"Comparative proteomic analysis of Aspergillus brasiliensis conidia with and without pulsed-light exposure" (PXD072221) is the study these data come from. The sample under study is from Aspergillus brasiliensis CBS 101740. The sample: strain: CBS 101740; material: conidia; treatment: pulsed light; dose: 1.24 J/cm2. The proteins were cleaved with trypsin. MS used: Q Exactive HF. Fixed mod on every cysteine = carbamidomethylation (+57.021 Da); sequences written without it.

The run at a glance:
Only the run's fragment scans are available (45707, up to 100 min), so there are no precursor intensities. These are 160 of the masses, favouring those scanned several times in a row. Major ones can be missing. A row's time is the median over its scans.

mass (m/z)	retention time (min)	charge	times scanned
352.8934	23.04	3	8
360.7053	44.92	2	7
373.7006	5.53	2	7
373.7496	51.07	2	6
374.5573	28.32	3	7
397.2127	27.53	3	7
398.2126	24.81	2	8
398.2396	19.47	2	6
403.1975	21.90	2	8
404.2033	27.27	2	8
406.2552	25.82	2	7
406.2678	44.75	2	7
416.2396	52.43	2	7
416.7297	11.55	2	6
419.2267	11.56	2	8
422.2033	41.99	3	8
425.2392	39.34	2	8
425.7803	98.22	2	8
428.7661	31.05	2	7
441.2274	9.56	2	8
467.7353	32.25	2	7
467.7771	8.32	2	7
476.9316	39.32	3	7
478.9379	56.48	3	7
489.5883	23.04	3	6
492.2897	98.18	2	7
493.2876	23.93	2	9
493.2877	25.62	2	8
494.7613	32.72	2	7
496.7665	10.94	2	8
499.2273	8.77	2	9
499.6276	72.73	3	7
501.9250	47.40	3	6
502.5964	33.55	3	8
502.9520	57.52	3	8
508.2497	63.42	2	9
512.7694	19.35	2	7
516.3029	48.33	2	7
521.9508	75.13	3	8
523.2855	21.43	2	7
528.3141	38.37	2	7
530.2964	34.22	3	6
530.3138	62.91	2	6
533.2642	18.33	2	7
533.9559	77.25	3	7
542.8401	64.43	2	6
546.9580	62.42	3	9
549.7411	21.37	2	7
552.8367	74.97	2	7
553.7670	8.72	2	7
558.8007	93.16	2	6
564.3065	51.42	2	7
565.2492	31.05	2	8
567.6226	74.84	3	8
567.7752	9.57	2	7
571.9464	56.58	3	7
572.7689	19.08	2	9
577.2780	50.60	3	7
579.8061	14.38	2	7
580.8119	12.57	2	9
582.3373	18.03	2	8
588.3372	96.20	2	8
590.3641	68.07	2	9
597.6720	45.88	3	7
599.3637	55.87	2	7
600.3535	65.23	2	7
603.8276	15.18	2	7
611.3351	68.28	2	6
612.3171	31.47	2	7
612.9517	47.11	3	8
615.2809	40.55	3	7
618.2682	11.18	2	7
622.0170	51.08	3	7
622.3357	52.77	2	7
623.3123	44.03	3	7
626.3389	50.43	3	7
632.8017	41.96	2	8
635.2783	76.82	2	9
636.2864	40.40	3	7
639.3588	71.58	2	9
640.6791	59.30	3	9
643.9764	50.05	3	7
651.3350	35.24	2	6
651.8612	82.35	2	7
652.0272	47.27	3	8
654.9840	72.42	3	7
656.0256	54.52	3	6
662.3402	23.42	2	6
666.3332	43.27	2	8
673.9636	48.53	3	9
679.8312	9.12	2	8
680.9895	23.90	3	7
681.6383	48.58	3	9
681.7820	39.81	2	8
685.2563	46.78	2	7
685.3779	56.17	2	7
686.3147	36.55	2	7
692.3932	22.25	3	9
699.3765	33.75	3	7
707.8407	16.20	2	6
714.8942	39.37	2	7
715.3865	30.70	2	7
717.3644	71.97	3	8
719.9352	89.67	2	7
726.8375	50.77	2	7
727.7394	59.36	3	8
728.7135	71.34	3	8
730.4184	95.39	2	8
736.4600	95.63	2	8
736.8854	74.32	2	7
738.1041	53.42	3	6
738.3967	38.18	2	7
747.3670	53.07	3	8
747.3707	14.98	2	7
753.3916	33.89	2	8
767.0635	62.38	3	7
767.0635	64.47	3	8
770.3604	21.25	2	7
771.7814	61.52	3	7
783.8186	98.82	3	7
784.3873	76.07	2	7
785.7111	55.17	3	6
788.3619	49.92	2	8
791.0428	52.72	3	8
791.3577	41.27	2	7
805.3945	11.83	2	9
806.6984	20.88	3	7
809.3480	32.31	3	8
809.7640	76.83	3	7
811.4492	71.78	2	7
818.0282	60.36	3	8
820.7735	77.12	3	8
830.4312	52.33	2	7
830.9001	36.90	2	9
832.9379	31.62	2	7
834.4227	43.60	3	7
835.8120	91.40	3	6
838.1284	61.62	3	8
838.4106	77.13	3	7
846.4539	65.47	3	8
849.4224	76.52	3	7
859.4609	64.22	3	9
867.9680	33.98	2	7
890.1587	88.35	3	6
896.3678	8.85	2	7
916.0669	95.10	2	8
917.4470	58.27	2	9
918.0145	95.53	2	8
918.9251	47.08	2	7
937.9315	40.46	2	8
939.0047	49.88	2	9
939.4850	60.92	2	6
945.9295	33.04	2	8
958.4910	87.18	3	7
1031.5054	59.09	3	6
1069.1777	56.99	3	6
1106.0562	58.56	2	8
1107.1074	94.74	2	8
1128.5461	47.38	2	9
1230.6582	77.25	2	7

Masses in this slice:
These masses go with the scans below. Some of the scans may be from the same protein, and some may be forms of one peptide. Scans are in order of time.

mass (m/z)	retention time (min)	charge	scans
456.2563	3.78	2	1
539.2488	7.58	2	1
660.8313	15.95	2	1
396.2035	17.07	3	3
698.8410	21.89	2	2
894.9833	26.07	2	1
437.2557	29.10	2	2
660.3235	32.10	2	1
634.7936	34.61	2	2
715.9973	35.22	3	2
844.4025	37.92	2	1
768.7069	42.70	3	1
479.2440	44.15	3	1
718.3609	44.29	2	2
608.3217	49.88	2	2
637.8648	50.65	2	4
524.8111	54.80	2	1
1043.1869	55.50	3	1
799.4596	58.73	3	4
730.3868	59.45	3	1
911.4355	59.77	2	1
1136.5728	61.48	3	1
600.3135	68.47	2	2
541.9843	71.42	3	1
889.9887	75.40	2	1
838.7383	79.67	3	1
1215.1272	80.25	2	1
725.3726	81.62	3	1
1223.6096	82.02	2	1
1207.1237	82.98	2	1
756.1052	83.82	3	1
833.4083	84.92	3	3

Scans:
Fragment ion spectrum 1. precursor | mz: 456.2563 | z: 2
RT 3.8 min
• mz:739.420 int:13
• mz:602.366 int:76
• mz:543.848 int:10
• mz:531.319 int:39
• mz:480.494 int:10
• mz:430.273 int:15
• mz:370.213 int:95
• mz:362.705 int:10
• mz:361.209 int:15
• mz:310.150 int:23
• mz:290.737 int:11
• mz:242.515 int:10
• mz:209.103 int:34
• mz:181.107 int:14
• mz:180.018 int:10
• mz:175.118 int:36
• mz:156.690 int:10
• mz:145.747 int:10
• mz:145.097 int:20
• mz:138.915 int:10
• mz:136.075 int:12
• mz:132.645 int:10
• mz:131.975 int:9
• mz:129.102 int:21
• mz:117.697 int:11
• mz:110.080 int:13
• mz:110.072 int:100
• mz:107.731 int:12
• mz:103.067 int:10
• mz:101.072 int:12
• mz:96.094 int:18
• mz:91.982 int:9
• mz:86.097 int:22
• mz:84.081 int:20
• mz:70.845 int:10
ID: TAHATGVVR
Match confidence: 99%
Not ruled out: nothing close
Protein: Reticulon-like protein (ASPBRDRAFT_73790, A0A1L9UNV0)
Peak annotations: y1+ 175.118, y4+ 430.273, y5+ 531.319, y6+ 602.366, y7+ 739.420, y7++ 370.213, b3+ 310.150, y7-H2O++ 361.209, a2+ 145.097, int. AH-CO 181.107, int. AH 209.103, immonium H 110.072

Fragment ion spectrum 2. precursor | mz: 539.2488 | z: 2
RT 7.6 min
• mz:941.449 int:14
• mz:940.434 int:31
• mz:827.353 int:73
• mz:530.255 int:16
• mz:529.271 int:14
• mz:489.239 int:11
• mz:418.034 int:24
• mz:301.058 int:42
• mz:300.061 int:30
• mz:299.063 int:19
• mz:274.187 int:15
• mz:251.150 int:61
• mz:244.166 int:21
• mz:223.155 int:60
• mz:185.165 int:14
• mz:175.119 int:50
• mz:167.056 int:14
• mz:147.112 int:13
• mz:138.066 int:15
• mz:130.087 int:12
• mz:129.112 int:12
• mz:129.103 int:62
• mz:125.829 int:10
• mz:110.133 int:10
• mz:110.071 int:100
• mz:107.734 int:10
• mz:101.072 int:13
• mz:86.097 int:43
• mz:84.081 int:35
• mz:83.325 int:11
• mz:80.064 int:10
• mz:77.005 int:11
ID: HLTESYGDR
Match confidence: 85%
Not ruled out: nothing close
Protein: Glycerol-3-phosphate dehydrogenase (ASPBRDRAFT_122007, A0A1L9URF5)
Peak annotations: y1+ 175.119, y7+ 827.353, y8+ 940.434, b2+ 251.150, a2+ 223.155, precursor-H2O++ 530.255, immonium L/I 86.097, immonium H 110.071

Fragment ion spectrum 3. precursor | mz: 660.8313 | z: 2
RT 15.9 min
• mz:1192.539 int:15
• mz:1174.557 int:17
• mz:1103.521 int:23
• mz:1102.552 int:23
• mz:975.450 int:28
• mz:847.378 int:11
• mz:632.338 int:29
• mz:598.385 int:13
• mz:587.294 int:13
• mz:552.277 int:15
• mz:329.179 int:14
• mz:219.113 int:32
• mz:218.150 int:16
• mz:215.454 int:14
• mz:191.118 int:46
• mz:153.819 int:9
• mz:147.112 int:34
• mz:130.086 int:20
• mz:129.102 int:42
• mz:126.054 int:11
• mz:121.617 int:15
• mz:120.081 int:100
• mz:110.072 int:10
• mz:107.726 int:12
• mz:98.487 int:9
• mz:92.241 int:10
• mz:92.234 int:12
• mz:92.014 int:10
ID: FADEDRIQQAK
Match confidence: 99%
Not ruled out: nothing close
Protein: Nucleoside phosphorylase domain-containing protein (ASPBRDRAFT_656341, A0A1L9V2I8)
Peak annotations: y1+ 147.112, y2+ 218.150, y9+ 1102.552, y10++ 587.294, b2+ 219.113, b7+ 847.378, b8+ 975.450, b9+ 1103.521, b10+ 1174.557, y1-H2O+ 129.102, y1-NH3+ 130.086, y3-NH3+ 329.179, a2+ 191.118, immonium F 120.081

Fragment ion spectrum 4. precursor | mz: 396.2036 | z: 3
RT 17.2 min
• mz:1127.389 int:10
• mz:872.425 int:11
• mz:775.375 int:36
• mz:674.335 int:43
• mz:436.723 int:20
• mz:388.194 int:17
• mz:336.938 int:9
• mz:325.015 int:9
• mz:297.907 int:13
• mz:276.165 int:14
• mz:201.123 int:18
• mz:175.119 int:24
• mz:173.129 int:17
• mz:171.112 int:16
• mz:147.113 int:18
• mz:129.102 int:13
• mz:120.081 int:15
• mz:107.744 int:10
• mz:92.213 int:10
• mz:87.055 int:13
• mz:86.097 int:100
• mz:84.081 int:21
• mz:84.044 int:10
ID: LSNPTGGFHTR
Match confidence: 99%
Not ruled out: nothing close
Protein: Ribosomal protein L30 ferredoxin-like fold domain-containing protein (ASPBRDRAFT_24561, A0A1L9UYV3)
Peak annotations: y1+ 175.119, y2+ 276.165, y6+ 674.335, y7+ 775.375, y7++ 388.194, y8+ 872.425, y8++ 436.723, b2+ 201.123, a2+ 173.129, immonium L/I 86.097, immonium N 87.055, immonium F 120.081

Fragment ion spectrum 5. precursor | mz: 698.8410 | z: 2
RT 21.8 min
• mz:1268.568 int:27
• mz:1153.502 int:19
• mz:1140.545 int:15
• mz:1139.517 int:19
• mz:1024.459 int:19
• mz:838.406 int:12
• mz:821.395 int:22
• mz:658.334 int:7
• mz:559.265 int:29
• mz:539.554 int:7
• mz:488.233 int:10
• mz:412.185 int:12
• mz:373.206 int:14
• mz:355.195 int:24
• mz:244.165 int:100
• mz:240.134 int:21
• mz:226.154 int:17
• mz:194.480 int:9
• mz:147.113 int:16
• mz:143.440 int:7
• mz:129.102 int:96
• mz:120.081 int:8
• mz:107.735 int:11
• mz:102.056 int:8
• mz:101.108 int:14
ID: KEGNFYVADEPK
Match confidence: 99%
Not ruled out: nothing close
Protein: Ribosomal protein L30 ferredoxin-like fold domain-containing protein (ASPBRDRAFT_24561, A0A1L9UYV3)
Peak annotations: y1+ 147.113, y2+ 244.165, y3+ 373.206, y4+ 488.233, y5+ 559.265, y6+ 658.334, y7+ 821.395, y10+ 1139.517, y11+ 1268.568, b7+ 838.406, b9+ 1024.459, b10+ 1153.502, y1-H2O+ 129.102, y2-H2O+ 226.154, y3-H2O+ 355.195, b2-H2O+ 240.134, b4-NH3+ 412.185, a1+ 101.108, immonium F 120.081

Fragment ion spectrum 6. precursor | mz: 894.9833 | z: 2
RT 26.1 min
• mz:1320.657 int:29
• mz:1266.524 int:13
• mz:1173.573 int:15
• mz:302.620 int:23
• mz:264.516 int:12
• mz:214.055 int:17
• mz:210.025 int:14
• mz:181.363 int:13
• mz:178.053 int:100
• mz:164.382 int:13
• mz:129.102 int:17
ID: LLNKFADEDRIQQAK
Match confidence: 60%
Not ruled out: nothing close
Protein: Nucleoside phosphorylase domain-containing protein (ASPBRDRAFT_656341, A0A1L9V2I8), if the peptide is right
Peak annotations: y10+ 1173.573, y11+ 1320.657, y1-H2O+ 129.102

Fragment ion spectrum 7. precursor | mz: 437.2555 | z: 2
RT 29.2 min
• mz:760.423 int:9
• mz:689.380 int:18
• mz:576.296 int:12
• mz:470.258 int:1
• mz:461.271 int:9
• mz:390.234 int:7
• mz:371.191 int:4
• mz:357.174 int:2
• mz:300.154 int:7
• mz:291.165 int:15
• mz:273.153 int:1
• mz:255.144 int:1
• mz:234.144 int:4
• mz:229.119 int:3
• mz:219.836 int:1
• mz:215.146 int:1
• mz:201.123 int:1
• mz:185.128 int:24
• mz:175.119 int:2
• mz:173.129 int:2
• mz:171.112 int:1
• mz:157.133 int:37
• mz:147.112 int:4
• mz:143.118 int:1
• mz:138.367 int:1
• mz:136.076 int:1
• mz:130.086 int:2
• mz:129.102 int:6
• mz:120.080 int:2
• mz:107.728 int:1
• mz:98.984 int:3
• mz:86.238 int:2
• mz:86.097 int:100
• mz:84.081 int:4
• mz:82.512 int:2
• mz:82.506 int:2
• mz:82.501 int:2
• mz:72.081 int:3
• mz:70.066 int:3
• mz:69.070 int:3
ID: IALDAVGSK
Match confidence: 99%
Not ruled out: nothing close
Protein: Nucleoside phosphorylase domain-containing protein (ASPBRDRAFT_656341, A0A1L9V2I8)
Peak annotations: y1+ 147.112, y2+ 234.144, y3+ 291.165, y4+ 390.234, y5+ 461.271, y6+ 576.296, y7+ 689.380, y8+ 760.423, b2+ 185.128, y1-H2O+ 129.102, y1-NH3+ 130.086, y3-H2O+ 273.153, a2+ 157.133, int. AV-CO 143.118, int. AV 171.112, int. LD-CO 201.123, int. LD 229.119, int. ALD 300.154, int. ALDA 371.191, immonium V 72.081, immonium K-NH3 84.081, immonium L/I 86.097

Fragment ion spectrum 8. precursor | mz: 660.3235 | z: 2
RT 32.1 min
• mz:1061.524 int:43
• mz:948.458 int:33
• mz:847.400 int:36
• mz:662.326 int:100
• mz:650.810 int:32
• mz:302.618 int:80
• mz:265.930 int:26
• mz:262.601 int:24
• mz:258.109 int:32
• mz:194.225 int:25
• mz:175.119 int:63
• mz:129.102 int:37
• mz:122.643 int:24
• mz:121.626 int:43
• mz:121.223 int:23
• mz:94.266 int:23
ID: QELTGQPFQDR with an M+1 precursor
Match confidence: 99%
Not ruled out: nothing close
Protein: Nuclear localization protein (ASPBRDRAFT_521529, A0A1L9UQ70)
Peak annotations: y1+ 175.119, y5+ 662.326, y7+ 847.400, y8+ 948.458, y9+ 1061.524, b2+ 258.109, precursor-H2O++ 650.810

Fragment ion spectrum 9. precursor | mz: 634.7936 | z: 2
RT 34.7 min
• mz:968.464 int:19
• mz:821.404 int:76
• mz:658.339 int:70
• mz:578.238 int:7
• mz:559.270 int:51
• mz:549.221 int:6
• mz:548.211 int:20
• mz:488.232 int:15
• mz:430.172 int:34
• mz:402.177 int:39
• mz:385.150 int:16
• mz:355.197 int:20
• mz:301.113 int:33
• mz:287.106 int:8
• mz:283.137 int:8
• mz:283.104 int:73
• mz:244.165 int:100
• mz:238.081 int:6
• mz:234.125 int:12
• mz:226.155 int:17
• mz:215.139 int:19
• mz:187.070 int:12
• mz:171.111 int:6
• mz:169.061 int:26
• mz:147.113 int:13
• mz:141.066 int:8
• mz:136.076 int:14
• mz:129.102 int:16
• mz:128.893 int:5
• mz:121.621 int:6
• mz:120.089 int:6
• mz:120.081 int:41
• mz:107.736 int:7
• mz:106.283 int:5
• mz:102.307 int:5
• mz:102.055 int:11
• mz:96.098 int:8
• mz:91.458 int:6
Relative to scan 5, this peptide measures about 128.09 Da lighter. Shared peaks include that scan's y1+, y2+, y4+, y5+, y6+ and y7+.
ID: EGNFYVADEPK
Match confidence: 99%
Not ruled out: nothing close
Protein: Ribosomal protein L30 ferredoxin-like fold domain-containing protein (ASPBRDRAFT_24561, A0A1L9UYV3)
Peak annotations: y1+ 147.113, y2+ 244.165, y4+ 488.232, y5+ 559.270, y6+ 658.339, y7+ 821.404, y8+ 968.464, b2+ 187.070, b3+ 301.113, y1-H2O+ 129.102, y2-H2O+ 226.155, y3-H2O+ 355.197, b2-H2O+ 169.061, b3-H2O+ 283.104, b4-H2O+ 430.172, a1+ 102.055, int. VA 171.111, immonium F 120.081, immonium Y 136.076

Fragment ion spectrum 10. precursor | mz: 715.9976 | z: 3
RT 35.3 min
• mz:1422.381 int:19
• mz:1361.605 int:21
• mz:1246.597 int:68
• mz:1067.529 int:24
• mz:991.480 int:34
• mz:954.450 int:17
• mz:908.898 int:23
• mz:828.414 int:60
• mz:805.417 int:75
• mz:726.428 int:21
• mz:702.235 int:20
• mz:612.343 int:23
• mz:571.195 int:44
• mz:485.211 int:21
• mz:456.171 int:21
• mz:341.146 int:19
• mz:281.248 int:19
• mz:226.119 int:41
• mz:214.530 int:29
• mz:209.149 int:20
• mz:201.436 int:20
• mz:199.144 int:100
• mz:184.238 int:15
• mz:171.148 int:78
ID: VVMPENDDPSAYSESGHIAK
Match confidence: 90%
Not ruled out: nothing close
Protein: Nucleoside phosphorylase domain-containing protein (ASPBRDRAFT_656341, A0A1L9V2I8)
Peak annotations: y6+ 612.343, y8+ 828.414, y9+ 991.480, y12+ 1246.597, y17++ 908.898, b2+ 199.144, a2+ 171.148, int. PEN 341.146, int. PEND 456.171, int. PENDD 571.195

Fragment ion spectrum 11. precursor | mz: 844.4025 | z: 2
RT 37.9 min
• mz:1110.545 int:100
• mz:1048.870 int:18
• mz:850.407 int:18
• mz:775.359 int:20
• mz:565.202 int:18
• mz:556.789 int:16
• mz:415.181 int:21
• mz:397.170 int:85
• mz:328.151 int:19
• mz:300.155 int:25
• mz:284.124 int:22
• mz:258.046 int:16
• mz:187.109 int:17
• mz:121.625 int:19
ID: [Acetyl]-ADVSYPDTNGHSALAK
Match confidence: 60%
Not ruled out: nothing close
Protein: Reticulon-like protein (ASPBRDRAFT_73790, A0A1L9UNV0), if the peptide is right
Peak annotations: y11+ 1110.545, b3+ 328.151, b4+ 415.181, b4-H2O+ 397.170, a3+ 300.155, int. VS 187.109

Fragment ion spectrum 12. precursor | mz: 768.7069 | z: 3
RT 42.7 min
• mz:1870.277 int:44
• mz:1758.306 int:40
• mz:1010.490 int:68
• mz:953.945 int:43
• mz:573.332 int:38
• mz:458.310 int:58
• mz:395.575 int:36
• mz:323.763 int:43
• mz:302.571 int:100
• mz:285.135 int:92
ID: HFIEGGDYGNREENIN[Deamidated]GLIR
Match confidence: 60%
Not ruled out: nothing close
Protein: Ribosomal protein L30 ferredoxin-like fold domain-containing protein (ASPBRDRAFT_24561, A0A1L9UYV3), if the peptide is right
Peak annotations: y4+ 458.310, y5+ 573.332, y17++ 953.945, y18++ 1010.490, b2+ 285.135

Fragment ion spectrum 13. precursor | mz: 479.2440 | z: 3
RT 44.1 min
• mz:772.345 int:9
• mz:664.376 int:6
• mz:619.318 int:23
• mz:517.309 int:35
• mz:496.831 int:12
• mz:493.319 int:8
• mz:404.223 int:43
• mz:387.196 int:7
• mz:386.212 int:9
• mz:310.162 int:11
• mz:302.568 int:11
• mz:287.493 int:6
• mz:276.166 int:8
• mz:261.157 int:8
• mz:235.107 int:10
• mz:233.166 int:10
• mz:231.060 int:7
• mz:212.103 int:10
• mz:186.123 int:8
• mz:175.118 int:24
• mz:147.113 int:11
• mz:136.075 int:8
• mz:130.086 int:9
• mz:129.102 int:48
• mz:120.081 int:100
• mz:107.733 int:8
ID: GKQDLDDFLQTR
Match confidence: 99%
Not ruled out: nothing close
Protein: Amidase domain-containing protein (ASPBRDRAFT_138510, A0A1L9U3M9)
Peak annotations: y1+ 175.118, y2+ 276.166, y3+ 404.223, y4+ 517.309, y5+ 664.376, b2+ 186.123, b7+ 772.345, y3-H2O+ 386.212, y3-NH3+ 387.196, int. DD 231.060, int. FL-CO 233.166, int. FL 261.157, immonium F 120.081

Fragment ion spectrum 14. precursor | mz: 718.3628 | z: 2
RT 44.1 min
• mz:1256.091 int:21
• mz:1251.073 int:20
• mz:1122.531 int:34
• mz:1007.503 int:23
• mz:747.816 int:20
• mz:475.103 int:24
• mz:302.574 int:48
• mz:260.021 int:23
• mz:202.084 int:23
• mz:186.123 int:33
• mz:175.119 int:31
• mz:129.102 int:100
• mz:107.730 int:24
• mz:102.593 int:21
ID: GKQDLDDFLQTR
Match confidence: 90%
Not ruled out: nothing close
Protein: Amidase domain-containing protein (ASPBRDRAFT_138510, A0A1L9U3M9)
Peak annotations: y1+ 175.119, y8+ 1007.503, y9+ 1122.531, b2+ 186.123

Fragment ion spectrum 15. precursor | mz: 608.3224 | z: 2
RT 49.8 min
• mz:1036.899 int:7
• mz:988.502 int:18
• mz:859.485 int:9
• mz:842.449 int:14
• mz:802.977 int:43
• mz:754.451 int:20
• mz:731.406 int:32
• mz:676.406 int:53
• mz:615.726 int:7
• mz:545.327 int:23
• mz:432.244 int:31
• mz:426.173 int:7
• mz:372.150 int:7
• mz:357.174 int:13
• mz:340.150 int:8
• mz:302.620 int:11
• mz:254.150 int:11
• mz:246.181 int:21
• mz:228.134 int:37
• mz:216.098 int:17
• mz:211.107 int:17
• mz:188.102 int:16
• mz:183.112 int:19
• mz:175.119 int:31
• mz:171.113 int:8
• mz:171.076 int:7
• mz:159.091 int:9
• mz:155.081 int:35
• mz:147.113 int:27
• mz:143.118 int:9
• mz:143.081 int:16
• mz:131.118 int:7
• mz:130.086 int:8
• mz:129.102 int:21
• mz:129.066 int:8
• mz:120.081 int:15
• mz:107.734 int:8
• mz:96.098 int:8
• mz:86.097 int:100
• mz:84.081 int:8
ID: LNEQWLGEVK
Match confidence: 99%
Not ruled out: nothing close
Protein: Aspartate aminotransferase (ASPBRDRAFT_75586, A0A1L9UGV4)
Peak annotations: y1+ 147.113, y2+ 246.181, y4+ 432.244, y5+ 545.327, y6+ 731.406, y8+ 988.502, b2+ 228.134, b3+ 357.174, y1-H2O+ 129.102, y1-NH3+ 130.086, b2-NH3+ 211.107, b3-NH3+ 340.150, int. LG-CO 143.118, int. LG 171.113, int. NEQ 372.150, immonium K-NH3 84.081, immonium L/I 86.097, immonium W 159.091

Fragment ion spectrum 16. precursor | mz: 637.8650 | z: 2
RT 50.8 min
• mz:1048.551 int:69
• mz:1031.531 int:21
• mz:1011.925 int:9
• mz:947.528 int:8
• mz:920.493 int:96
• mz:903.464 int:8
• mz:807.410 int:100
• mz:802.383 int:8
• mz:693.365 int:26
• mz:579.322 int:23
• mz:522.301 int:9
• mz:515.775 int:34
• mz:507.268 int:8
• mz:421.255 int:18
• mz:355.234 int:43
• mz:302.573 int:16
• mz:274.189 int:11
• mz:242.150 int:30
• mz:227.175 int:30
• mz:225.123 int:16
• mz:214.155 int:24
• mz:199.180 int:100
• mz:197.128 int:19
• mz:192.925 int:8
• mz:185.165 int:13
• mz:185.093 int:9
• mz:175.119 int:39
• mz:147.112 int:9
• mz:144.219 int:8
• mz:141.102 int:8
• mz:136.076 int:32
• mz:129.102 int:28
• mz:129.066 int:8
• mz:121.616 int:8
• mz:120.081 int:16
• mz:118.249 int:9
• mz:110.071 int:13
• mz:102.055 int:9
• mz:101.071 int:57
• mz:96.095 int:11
ID: LLQINNGTFVR
Match confidence: 99%
Not ruled out: nothing close
Protein: Ribosomal protein L30 ferredoxin-like fold domain-containing protein (ASPBRDRAFT_24561, A0A1L9UYV3)
Peak annotations: y1+ 175.119, y2+ 274.189, y3+ 421.255, y4+ 522.301, y5+ 579.322, y6+ 693.365, y7+ 807.410, y8+ 920.493, y9+ 1048.551, b2+ 227.175, b3+ 355.234, y8-NH3+ 903.464, y9-NH3+ 1031.531, y9-H2O++ 515.775, a2+ 199.180, int. LQ-CO 214.155, int. LQ 242.150, immonium Q 101.071, immonium F 120.081

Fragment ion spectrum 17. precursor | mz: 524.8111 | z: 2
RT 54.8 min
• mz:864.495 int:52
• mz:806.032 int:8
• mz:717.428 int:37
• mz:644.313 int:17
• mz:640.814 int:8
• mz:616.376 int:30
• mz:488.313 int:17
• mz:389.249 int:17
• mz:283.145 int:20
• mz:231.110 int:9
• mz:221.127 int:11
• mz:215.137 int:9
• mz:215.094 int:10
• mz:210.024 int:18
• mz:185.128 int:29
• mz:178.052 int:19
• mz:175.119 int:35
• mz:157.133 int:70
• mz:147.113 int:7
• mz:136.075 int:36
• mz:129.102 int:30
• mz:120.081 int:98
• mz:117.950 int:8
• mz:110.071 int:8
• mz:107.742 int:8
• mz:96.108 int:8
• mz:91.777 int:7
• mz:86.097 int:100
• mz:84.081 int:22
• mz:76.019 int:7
ID: ALFTQVLTR
Match confidence: 99%
Not ruled out: nothing close
Protein: Amidase domain-containing protein (ASPBRDRAFT_138510, A0A1L9U3M9)
Peak annotations: y1+ 175.119, y3+ 389.249, y4+ 488.313, y5+ 616.376, y6+ 717.428, y7+ 864.495, b2+ 185.128, a2+ 157.133, int. LT 215.137, immonium L/I 86.097, immonium F 120.081

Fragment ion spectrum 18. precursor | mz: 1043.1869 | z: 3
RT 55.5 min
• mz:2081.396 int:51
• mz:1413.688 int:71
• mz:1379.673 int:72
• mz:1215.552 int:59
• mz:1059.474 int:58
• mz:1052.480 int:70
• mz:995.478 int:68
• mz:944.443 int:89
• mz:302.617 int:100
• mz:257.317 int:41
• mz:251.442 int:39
ID: AAPENSIILLHACAHNPTGVDPTQEQWR with an M+2 precursor
Match confidence: 55%
Not ruled out: AAPEN[Deamidated]SIILLHACAHNPTGVDPTQEQWR with an M+1 precursor - 5%
Either deamidation, or the instrument picked a heavier isotope.
Protein: Aspartate aminotransferase (ASPBRDRAFT_75586, A0A1L9UGV4), if the peptide is right
Peak annotations under the best match: y7+ 944.443, y8+ 1059.474, y10+ 1215.552, y12+ 1413.688, y18++ 1052.480

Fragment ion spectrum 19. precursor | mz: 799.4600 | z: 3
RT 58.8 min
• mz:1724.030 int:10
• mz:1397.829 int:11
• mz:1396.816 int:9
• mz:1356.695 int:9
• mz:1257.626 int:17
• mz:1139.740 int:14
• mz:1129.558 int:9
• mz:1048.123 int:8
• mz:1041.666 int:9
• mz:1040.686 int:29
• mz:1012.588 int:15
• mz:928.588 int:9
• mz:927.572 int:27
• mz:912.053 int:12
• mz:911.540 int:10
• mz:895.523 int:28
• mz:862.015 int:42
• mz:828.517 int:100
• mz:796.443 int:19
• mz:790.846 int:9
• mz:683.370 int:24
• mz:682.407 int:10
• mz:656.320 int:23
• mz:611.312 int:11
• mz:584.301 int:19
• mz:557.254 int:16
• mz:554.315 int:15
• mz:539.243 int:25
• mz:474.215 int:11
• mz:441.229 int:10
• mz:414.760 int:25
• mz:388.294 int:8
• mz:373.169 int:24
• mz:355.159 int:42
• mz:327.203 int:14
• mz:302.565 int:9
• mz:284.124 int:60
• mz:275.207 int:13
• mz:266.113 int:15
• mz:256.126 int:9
ID: [Acetyl]-ASTATTVPTKEQVLVPETLLKK
Match confidence: 99%
Not ruled out: nothing close
Protein: Ribosomal protein L30 ferredoxin-like fold domain-containing protein (ASPBRDRAFT_24561, A0A1L9UYV3)
Peak annotations: y2+ 275.207, y3+ 388.294, y7+ 828.517, y7++ 414.760, y8+ 927.572, y9+ 1040.686, y10+ 1139.740, y12+ 1396.816, y15++ 862.015, y16++ 911.540, y18++ 1012.588, y19++ 1048.123, b4+ 373.169, b5+ 474.215, b11+ 1129.558, b12+ 1257.626, b13+ 1356.695, b3-H2O+ 284.124, b4-H2O+ 355.159, b6-H2O+ 557.254, b7-H2O+ 656.320, int. PTK 327.203, int. PETL 441.229, int. PETLL 554.315, int. PTKEQ 584.301, int. PETLLK 682.407, int. PTKEQV 683.370, y12+ isotope 1397.829

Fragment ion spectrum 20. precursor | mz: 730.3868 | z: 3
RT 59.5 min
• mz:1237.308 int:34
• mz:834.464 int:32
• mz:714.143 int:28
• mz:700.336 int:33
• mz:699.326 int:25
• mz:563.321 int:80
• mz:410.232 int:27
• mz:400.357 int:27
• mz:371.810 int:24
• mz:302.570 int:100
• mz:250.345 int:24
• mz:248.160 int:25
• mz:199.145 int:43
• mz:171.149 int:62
ID: VVASGYDKEYAGITGIPAFTK with an M+2 precursor
Match confidence: 60%
Not ruled out: nothing close
Protein: Aspartate aminotransferase (ASPBRDRAFT_75586, A0A1L9UGV4), if the peptide is right
Peak annotations: y2+ 248.160, y5+ 563.321, y8+ 834.464, b2+ 199.145, a2+ 171.149

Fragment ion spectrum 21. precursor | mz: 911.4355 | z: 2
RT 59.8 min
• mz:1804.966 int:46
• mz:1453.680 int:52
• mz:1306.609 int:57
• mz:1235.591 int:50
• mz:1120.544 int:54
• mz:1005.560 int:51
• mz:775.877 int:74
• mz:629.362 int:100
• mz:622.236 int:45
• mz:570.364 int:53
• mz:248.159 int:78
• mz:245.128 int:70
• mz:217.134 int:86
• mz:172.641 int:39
ID: VGDPFADDTFQGPQVTK
Match confidence: 90%
Not ruled out: nothing close
Protein: Aldehyde dehydrogenase domain-containing protein (ASPBRDRAFT_128087, A0A1L9UHJ6)
Peak annotations: y2+ 248.159, y6+ 629.362, y10+ 1120.544, y11+ 1235.591, y12+ 1306.609, y13+ 1453.680, y14++ 775.877, int. PF-CO 217.134, int. PF 245.128

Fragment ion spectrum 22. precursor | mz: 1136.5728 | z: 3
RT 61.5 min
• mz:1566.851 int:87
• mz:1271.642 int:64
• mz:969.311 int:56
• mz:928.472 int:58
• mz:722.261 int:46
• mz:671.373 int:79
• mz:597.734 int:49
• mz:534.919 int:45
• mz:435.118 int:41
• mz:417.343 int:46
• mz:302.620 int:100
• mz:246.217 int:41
ID: TTDFPEAPKEEPVAAQEPVVETIEQPAEQVK with an M+1 precursor
Match confidence: 60%
Not ruled out: nothing close
Protein: Reticulon-like protein (ASPBRDRAFT_73790, A0A1L9UNV0), if the peptide is right
Peak annotations: y6+ 671.373, y8+ 928.472, y11+ 1271.642, y14+ 1566.851

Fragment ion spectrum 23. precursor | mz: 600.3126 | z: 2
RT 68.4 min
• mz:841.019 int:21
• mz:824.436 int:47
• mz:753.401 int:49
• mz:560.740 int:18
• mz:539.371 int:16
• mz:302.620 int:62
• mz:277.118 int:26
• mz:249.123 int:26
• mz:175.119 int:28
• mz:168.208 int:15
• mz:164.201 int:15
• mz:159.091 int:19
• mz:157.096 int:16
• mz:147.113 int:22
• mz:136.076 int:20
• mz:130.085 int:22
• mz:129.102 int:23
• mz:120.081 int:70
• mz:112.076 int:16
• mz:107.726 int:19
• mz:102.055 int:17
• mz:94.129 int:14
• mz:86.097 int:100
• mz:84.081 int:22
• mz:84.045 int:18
ID: unassigned

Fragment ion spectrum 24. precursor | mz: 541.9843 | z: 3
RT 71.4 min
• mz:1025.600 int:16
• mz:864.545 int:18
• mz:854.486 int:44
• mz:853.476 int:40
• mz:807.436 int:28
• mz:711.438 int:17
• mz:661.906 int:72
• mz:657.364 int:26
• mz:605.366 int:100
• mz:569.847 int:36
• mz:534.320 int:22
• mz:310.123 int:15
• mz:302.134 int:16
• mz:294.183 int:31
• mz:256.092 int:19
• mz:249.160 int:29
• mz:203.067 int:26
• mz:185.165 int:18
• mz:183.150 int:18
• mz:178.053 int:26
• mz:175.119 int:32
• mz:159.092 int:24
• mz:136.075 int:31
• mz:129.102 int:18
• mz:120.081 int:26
ID: SDVLAAWAGIRPLVR
Match confidence: 90%
Not ruled out: nothing close
Protein: Glycerol-3-phosphate dehydrogenase (ASPBRDRAFT_122007, A0A1L9URF5)
Peak annotations: y1+ 175.119, y9++ 534.320, y10++ 569.847, y11++ 605.366, y12++ 661.906, y13++ 711.438, b2+ 203.067, b3+ 302.134, y8-NH3+ 864.545, immonium W 159.092

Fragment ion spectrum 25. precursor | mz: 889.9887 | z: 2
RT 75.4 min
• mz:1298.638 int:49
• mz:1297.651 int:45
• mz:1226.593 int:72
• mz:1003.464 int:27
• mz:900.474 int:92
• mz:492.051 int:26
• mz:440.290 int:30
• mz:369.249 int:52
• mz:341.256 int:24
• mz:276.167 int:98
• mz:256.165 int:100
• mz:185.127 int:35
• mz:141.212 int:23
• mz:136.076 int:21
ID: LAALIAYYPTTIPDTR
Match confidence: 90%
Not ruled out: nothing close
Protein: Dienelactone hydrolase (ASPBRDRAFT_70467, A0A1L9UYX7)
Peak annotations: y2+ 276.167, y8+ 900.474, y10+ 1226.593, y11+ 1297.651, b2+ 185.127, b3+ 256.165, b4+ 369.249, a4+ 341.256, immonium Y 136.076

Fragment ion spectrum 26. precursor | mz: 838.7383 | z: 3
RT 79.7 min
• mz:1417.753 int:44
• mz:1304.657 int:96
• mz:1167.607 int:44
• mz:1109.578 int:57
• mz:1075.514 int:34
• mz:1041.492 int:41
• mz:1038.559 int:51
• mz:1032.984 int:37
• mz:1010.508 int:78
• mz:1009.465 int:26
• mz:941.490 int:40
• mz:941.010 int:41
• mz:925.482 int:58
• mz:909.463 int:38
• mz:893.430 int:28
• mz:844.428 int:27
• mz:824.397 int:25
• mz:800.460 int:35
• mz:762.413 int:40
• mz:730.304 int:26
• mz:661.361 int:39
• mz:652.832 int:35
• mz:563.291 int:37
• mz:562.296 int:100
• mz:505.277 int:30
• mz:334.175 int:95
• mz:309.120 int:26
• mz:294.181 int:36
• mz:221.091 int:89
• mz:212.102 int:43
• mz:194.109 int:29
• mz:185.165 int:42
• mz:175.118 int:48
ID: YGIVCM[Oxidation]EDLIHEIYTVGPNFK
Match confidence: 99%
Not ruled out: nothing close
Protein: Ribosomal protein L30 ferredoxin-like fold domain-containing protein (ASPBRDRAFT_24561, A0A1L9UYV3)
Peak annotations: y2+ 294.181, y4+ 505.277, y5+ 562.296, y6+ 661.361, y7+ 762.413, y8+ 925.482, y9+ 1038.559, y10+ 1167.607, y11+ 1304.657, y11++ 652.832, y12+ 1417.753, y17++ 1041.492, b2+ 221.091, b3+ 334.175, y17-NH3++ 1032.984, int. PN 212.102

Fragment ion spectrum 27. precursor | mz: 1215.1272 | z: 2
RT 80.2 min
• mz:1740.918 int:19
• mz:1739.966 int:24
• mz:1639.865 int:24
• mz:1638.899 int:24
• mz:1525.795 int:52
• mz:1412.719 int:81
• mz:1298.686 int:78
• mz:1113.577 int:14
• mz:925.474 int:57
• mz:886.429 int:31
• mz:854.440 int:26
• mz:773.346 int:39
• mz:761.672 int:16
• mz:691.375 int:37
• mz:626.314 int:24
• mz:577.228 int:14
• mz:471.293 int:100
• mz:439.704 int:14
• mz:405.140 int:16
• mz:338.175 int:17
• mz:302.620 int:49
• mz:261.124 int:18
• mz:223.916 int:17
ID: ATQEM[Oxidation]LTIINPYIAYGYPNLK
Match confidence: 99%
Not ruled out: nothing close
Protein: Ribosomal protein L30 ferredoxin-like fold domain-containing protein (ASPBRDRAFT_24561, A0A1L9UYV3)
Peak annotations: y4+ 471.293, y6+ 691.375, y7+ 854.440, y8+ 925.474, y11+ 1298.686, y12+ 1412.719, y13+ 1525.795, y14+ 1638.899, b5+ 577.228, b6-CH4SO+ 626.314, b7-H2O+ 773.346, b8-H2O+ 886.429, int. M[Oxidation]L 261.124, int. QEM[Oxidation] 405.140

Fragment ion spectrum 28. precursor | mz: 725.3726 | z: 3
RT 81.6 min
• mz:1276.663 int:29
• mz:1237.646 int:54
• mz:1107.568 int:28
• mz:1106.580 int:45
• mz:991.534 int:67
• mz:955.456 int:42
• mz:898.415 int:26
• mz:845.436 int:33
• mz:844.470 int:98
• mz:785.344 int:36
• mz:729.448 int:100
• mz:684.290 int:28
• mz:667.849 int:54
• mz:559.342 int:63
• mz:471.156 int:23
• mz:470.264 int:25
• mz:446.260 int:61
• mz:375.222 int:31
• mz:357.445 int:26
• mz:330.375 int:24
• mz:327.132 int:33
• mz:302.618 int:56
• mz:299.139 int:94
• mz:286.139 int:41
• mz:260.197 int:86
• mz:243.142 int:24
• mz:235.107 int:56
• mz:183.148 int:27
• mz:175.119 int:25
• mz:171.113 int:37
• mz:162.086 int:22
ID: YYNKDTIGLDFDGLLADIK
Match confidence: 99%
Not ruled out: nothing close
Protein: Aspartate aminotransferase (ASPBRDRAFT_75586, A0A1L9UGV4)
Peak annotations: y2+ 260.197, y3+ 375.222, y4+ 446.260, y5+ 559.342, y7+ 729.448, y8+ 844.470, y9+ 991.534, y10+ 1106.580, y12+ 1276.663, b2+ 327.132, b5+ 684.290, b6+ 785.344, b7+ 898.415, b8+ 955.456, a2+ 299.139, int. IG 171.113, int. NK 243.142, int. GLD 286.139

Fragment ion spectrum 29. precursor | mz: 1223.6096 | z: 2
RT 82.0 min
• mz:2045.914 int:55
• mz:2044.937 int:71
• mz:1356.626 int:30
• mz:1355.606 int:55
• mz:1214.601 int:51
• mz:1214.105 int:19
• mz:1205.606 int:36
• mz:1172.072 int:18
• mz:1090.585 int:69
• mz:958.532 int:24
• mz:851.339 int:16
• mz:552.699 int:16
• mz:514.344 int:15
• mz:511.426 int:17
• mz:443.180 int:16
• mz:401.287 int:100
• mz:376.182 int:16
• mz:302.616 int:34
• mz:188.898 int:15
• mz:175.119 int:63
ID: YGGYISGSAVREDANEIFDLLR with an M+1 precursor
Match confidence: 60%
Not ruled out: nothing close
Protein: Nucleoside phosphorylase domain-containing protein (ASPBRDRAFT_656341, A0A1L9V2I8), if the peptide is right
Peak annotations: y1+ 175.119, y3+ 401.287, y9+ 1090.585, y10+ 1205.606, b13+ 1355.606, b19+ 2044.937, precursor-H2O++ 1214.105, precursor-NH3++ 1214.601

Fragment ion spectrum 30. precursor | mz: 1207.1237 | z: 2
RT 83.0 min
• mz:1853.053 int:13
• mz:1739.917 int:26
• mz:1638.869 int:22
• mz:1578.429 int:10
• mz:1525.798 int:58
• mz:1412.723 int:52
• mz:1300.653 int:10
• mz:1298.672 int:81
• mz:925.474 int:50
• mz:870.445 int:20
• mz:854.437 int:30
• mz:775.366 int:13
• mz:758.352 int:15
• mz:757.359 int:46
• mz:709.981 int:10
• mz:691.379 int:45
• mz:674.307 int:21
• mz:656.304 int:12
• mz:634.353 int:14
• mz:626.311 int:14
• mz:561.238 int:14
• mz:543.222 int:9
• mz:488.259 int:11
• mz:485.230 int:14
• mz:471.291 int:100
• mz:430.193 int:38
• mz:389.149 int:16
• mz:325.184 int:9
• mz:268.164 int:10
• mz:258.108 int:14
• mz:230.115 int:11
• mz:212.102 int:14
Relative to scan 27, the neutral mass is about 16.01 Da lighter. Shared peaks include that scan's y4+, y6+, y7+, y8+, y11+, y12+, y13+ and y14+.
ID: ATQEMLTIINPYIAYGYPNLK
Match confidence: 99%
Not ruled out: nothing close
Protein: Ribosomal protein L30 ferredoxin-like fold domain-containing protein (ASPBRDRAFT_24561, A0A1L9UYV3)
Peak annotations: y4+ 471.291, y5+ 634.353, y6+ 691.379, y7+ 854.437, y8+ 925.474, y11+ 1298.672, y12+ 1412.723, y13+ 1525.798, y14+ 1638.869, y15+ 1739.917, y16+ 1853.053, b4+ 430.193, b5+ 561.238, b6+ 674.307, b7+ 775.366, b5-H2O+ 543.222, b6-H2O+ 656.304, b7-H2O+ 757.359, b7-NH3+ 758.352, b8-H2O+ 870.445, int. NP 212.102, int. QE 258.108, int. INP 325.184, int. QEM 389.149

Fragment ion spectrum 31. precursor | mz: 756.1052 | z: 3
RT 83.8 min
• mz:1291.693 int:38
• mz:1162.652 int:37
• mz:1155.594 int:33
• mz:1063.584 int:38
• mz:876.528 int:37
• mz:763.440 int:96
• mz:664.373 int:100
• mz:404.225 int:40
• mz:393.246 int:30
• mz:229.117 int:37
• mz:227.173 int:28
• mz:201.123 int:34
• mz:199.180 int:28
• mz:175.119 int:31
ID: IITTHLQQAGVEVLVFLTAGR
Match confidence: 90%
Not ruled out: nothing close
Protein: Amidase domain-containing protein (ASPBRDRAFT_138510, A0A1L9U3M9)
Peak annotations: y1+ 175.119, y4+ 404.225, y6+ 664.373, y7+ 763.440, y8+ 876.528, b2+ 227.173, b10+ 1063.584, b11+ 1162.652, b12+ 1291.693, a2+ 199.180, int. VE-CO 201.123, int. VE 229.117

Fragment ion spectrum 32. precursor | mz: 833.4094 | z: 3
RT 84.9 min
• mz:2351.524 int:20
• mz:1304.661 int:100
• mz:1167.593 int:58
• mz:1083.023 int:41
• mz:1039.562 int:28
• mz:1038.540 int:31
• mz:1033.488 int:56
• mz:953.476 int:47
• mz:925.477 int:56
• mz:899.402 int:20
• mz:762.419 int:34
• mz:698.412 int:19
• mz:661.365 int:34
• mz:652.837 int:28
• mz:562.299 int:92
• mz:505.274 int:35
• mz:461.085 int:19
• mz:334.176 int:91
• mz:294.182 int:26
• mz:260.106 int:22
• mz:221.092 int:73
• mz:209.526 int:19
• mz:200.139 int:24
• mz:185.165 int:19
Compared with scan 26, the neutral mass is about 15.99 Da lighter. Recurring here: scan 26's y4+, y5+, y6+, y7+, y8+, y10+, y11+ and y11++. Shifted by that mass, divided by the ion's charge: that scan's y17++ to 1033.488.
ID: YGIVCMEDLIHEIYTVGPNFK
Match confidence: 99%
Not ruled out: nothing close
Protein: Ribosomal protein L30 ferredoxin-like fold domain-containing protein (ASPBRDRAFT_24561, A0A1L9UYV3)
Peak annotations: y2+ 294.182, y4+ 505.274, y5+ 562.299, y6+ 661.365, y7+ 762.419, y8+ 925.477, y10+ 1167.593, y11+ 1304.661, y11++ 652.837, y16++ 953.476, y17++ 1033.488, y18++ 1083.023, b2+ 221.092, b3+ 334.176, int. VC 260.106

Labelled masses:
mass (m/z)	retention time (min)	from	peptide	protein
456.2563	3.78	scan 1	TAHATGVVR	Reticulon-like protein (A0A1L9UNV0)
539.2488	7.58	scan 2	HLTESYGDR	Glycerol-3-phosphate dehydrogenase (A0A1L9URF5)
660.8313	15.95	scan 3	FADEDRIQQAK	Nucleoside phosphorylase domain-containing protein (A0A1L9V2I8)
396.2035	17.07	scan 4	LSNPTGGFHTR	Ribosomal protein L30 ferredoxin-like fold domain-containing protein (A0A1L9UYV3)
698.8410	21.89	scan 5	KEGNFYVADEPK	Ribosomal protein L30 ferredoxin-like fold domain-containing protein (A0A1L9UYV3)
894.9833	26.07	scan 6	LLNKFADEDRIQQAK (uncertain)	Nucleoside phosphorylase domain-containing protein (A0A1L9V2I8), if the peptide is right
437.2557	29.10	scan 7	IALDAVGSK	Nucleoside phosphorylase domain-containing protein (A0A1L9V2I8)
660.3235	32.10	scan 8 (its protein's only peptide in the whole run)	QELTGQPFQDR with an M+1 precursor	Nuclear localization protein (A0A1L9UQ70) (rests on one peptide)
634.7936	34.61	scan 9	EGNFYVADEPK	Ribosomal protein L30 ferredoxin-like fold domain-containing protein (A0A1L9UYV3)
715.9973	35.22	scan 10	VVMPENDDPSAYSESGHIAK	Nucleoside phosphorylase domain-containing protein (A0A1L9V2I8)
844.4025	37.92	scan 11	[Acetyl]-ADVSYPDTNGHSALAK (uncertain)	Reticulon-like protein (A0A1L9UNV0), if the peptide is right
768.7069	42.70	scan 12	HFIEGGDYGNREENIN[Deamidated]GLIR (uncertain)	Ribosomal protein L30 ferredoxin-like fold domain-containing protein (A0A1L9UYV3), if the peptide is right
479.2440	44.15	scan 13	GKQDLDDFLQTR	Amidase domain-containing protein (A0A1L9U3M9)
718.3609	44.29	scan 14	GKQDLDDFLQTR	Amidase domain-containing protein (A0A1L9U3M9)
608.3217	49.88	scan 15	LNEQWLGEVK	Aspartate aminotransferase (A0A1L9UGV4)
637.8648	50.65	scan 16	LLQINNGTFVR	Ribosomal protein L30 ferredoxin-like fold domain-containing protein (A0A1L9UYV3)
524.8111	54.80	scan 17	ALFTQVLTR	Amidase domain-containing protein (A0A1L9U3M9)
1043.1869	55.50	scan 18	AAPENSIILLHACAHNPTGVDPTQEQWR with an M+2 precursor (uncertain)	Aspartate aminotransferase (A0A1L9UGV4), if the peptide is right
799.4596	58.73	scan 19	[Acetyl]-ASTATTVPTKEQVLVPETLLKK	Ribosomal protein L30 ferredoxin-like fold domain-containing protein (A0A1L9UYV3)
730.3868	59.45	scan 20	VVASGYDKEYAGITGIPAFTK with an M+2 precursor (uncertain)	Aspartate aminotransferase (A0A1L9UGV4), if the peptide is right
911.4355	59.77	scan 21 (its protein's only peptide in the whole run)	VGDPFADDTFQGPQVTK	Aldehyde dehydrogenase domain-containing protein (A0A1L9UHJ6) (rests on one peptide)
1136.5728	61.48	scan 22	TTDFPEAPKEEPVAAQEPVVETIEQPAEQVK with an M+1 precursor (uncertain)	Reticulon-like protein (A0A1L9UNV0), if the peptide is right
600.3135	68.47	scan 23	unassigned	-
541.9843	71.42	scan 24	SDVLAAWAGIRPLVR	Glycerol-3-phosphate dehydrogenase (A0A1L9URF5)
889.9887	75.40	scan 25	LAALIAYYPTTIPDTR	Dienelactone hydrolase (A0A1L9UYX7)
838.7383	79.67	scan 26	YGIVCM[Oxidation]EDLIHEIYTVGPNFK	Ribosomal protein L30 ferredoxin-like fold domain-containing protein (A0A1L9UYV3)
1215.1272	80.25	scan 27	ATQEM[Oxidation]LTIINPYIAYGYPNLK	Ribosomal protein L30 ferredoxin-like fold domain-containing protein (A0A1L9UYV3)
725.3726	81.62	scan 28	YYNKDTIGLDFDGLLADIK	Aspartate aminotransferase (A0A1L9UGV4)
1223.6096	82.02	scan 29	YGGYISGSAVREDANEIFDLLR with an M+1 precursor (uncertain)	Nucleoside phosphorylase domain-containing protein (A0A1L9V2I8), if the peptide is right
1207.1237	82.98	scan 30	ATQEMLTIINPYIAYGYPNLK	Ribosomal protein L30 ferredoxin-like fold domain-containing protein (A0A1L9UYV3)
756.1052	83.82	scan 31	IITTHLQQAGVEVLVFLTAGR	Amidase domain-containing protein (A0A1L9U3M9)
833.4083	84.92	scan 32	YGIVCMEDLIHEIYTVGPNFK	Ribosomal protein L30 ferredoxin-like fold domain-containing protein (A0A1L9UYV3)

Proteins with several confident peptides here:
- Scans 2 and 24: 2 peptides of Glycerol-3-phosphate dehydrogenase (ASPBRDRAFT_122007, A0A1L9URF5). These scans cover residues 407-421 and 536-544 of its 711 residues.
- Scans 3, 7 and 10: 3 peptides of Nucleoside phosphorylase domain-containing protein (ASPBRDRAFT_656341, A0A1L9V2I8). These scans cover residues 241-249, 272-291 and 329-339 of its 379 residues. Scans 6 and 29 may belong here too.
- Scans 4, 5, 9, 16, 19, 26, 27, 30 and 32: 7 peptides of Ribosomal protein L30 ferredoxin-like fold domain-containing protein (ASPBRDRAFT_24561, A0A1L9UYV3). These scans cover residues 2-23, 79-90, 116-126, 130-150, 184-204 and 215-225 of its 251 residues. Scan 12 may belong here too.
- Scans 13, 14, 17 and 31: 3 peptides of Amidase domain-containing protein (ASPBRDRAFT_138510, A0A1L9U3M9). These scans cover residues 280-288, 319-330 and 377-397 of its 475 residues.
- Scans 15 and 28: 2 peptides of Aspartate aminotransferase (ASPBRDRAFT_75586, A0A1L9UGV4). These scans cover residues 180-198 and 335-344 of its 429 residues. Scans 18 and 20 may belong here too.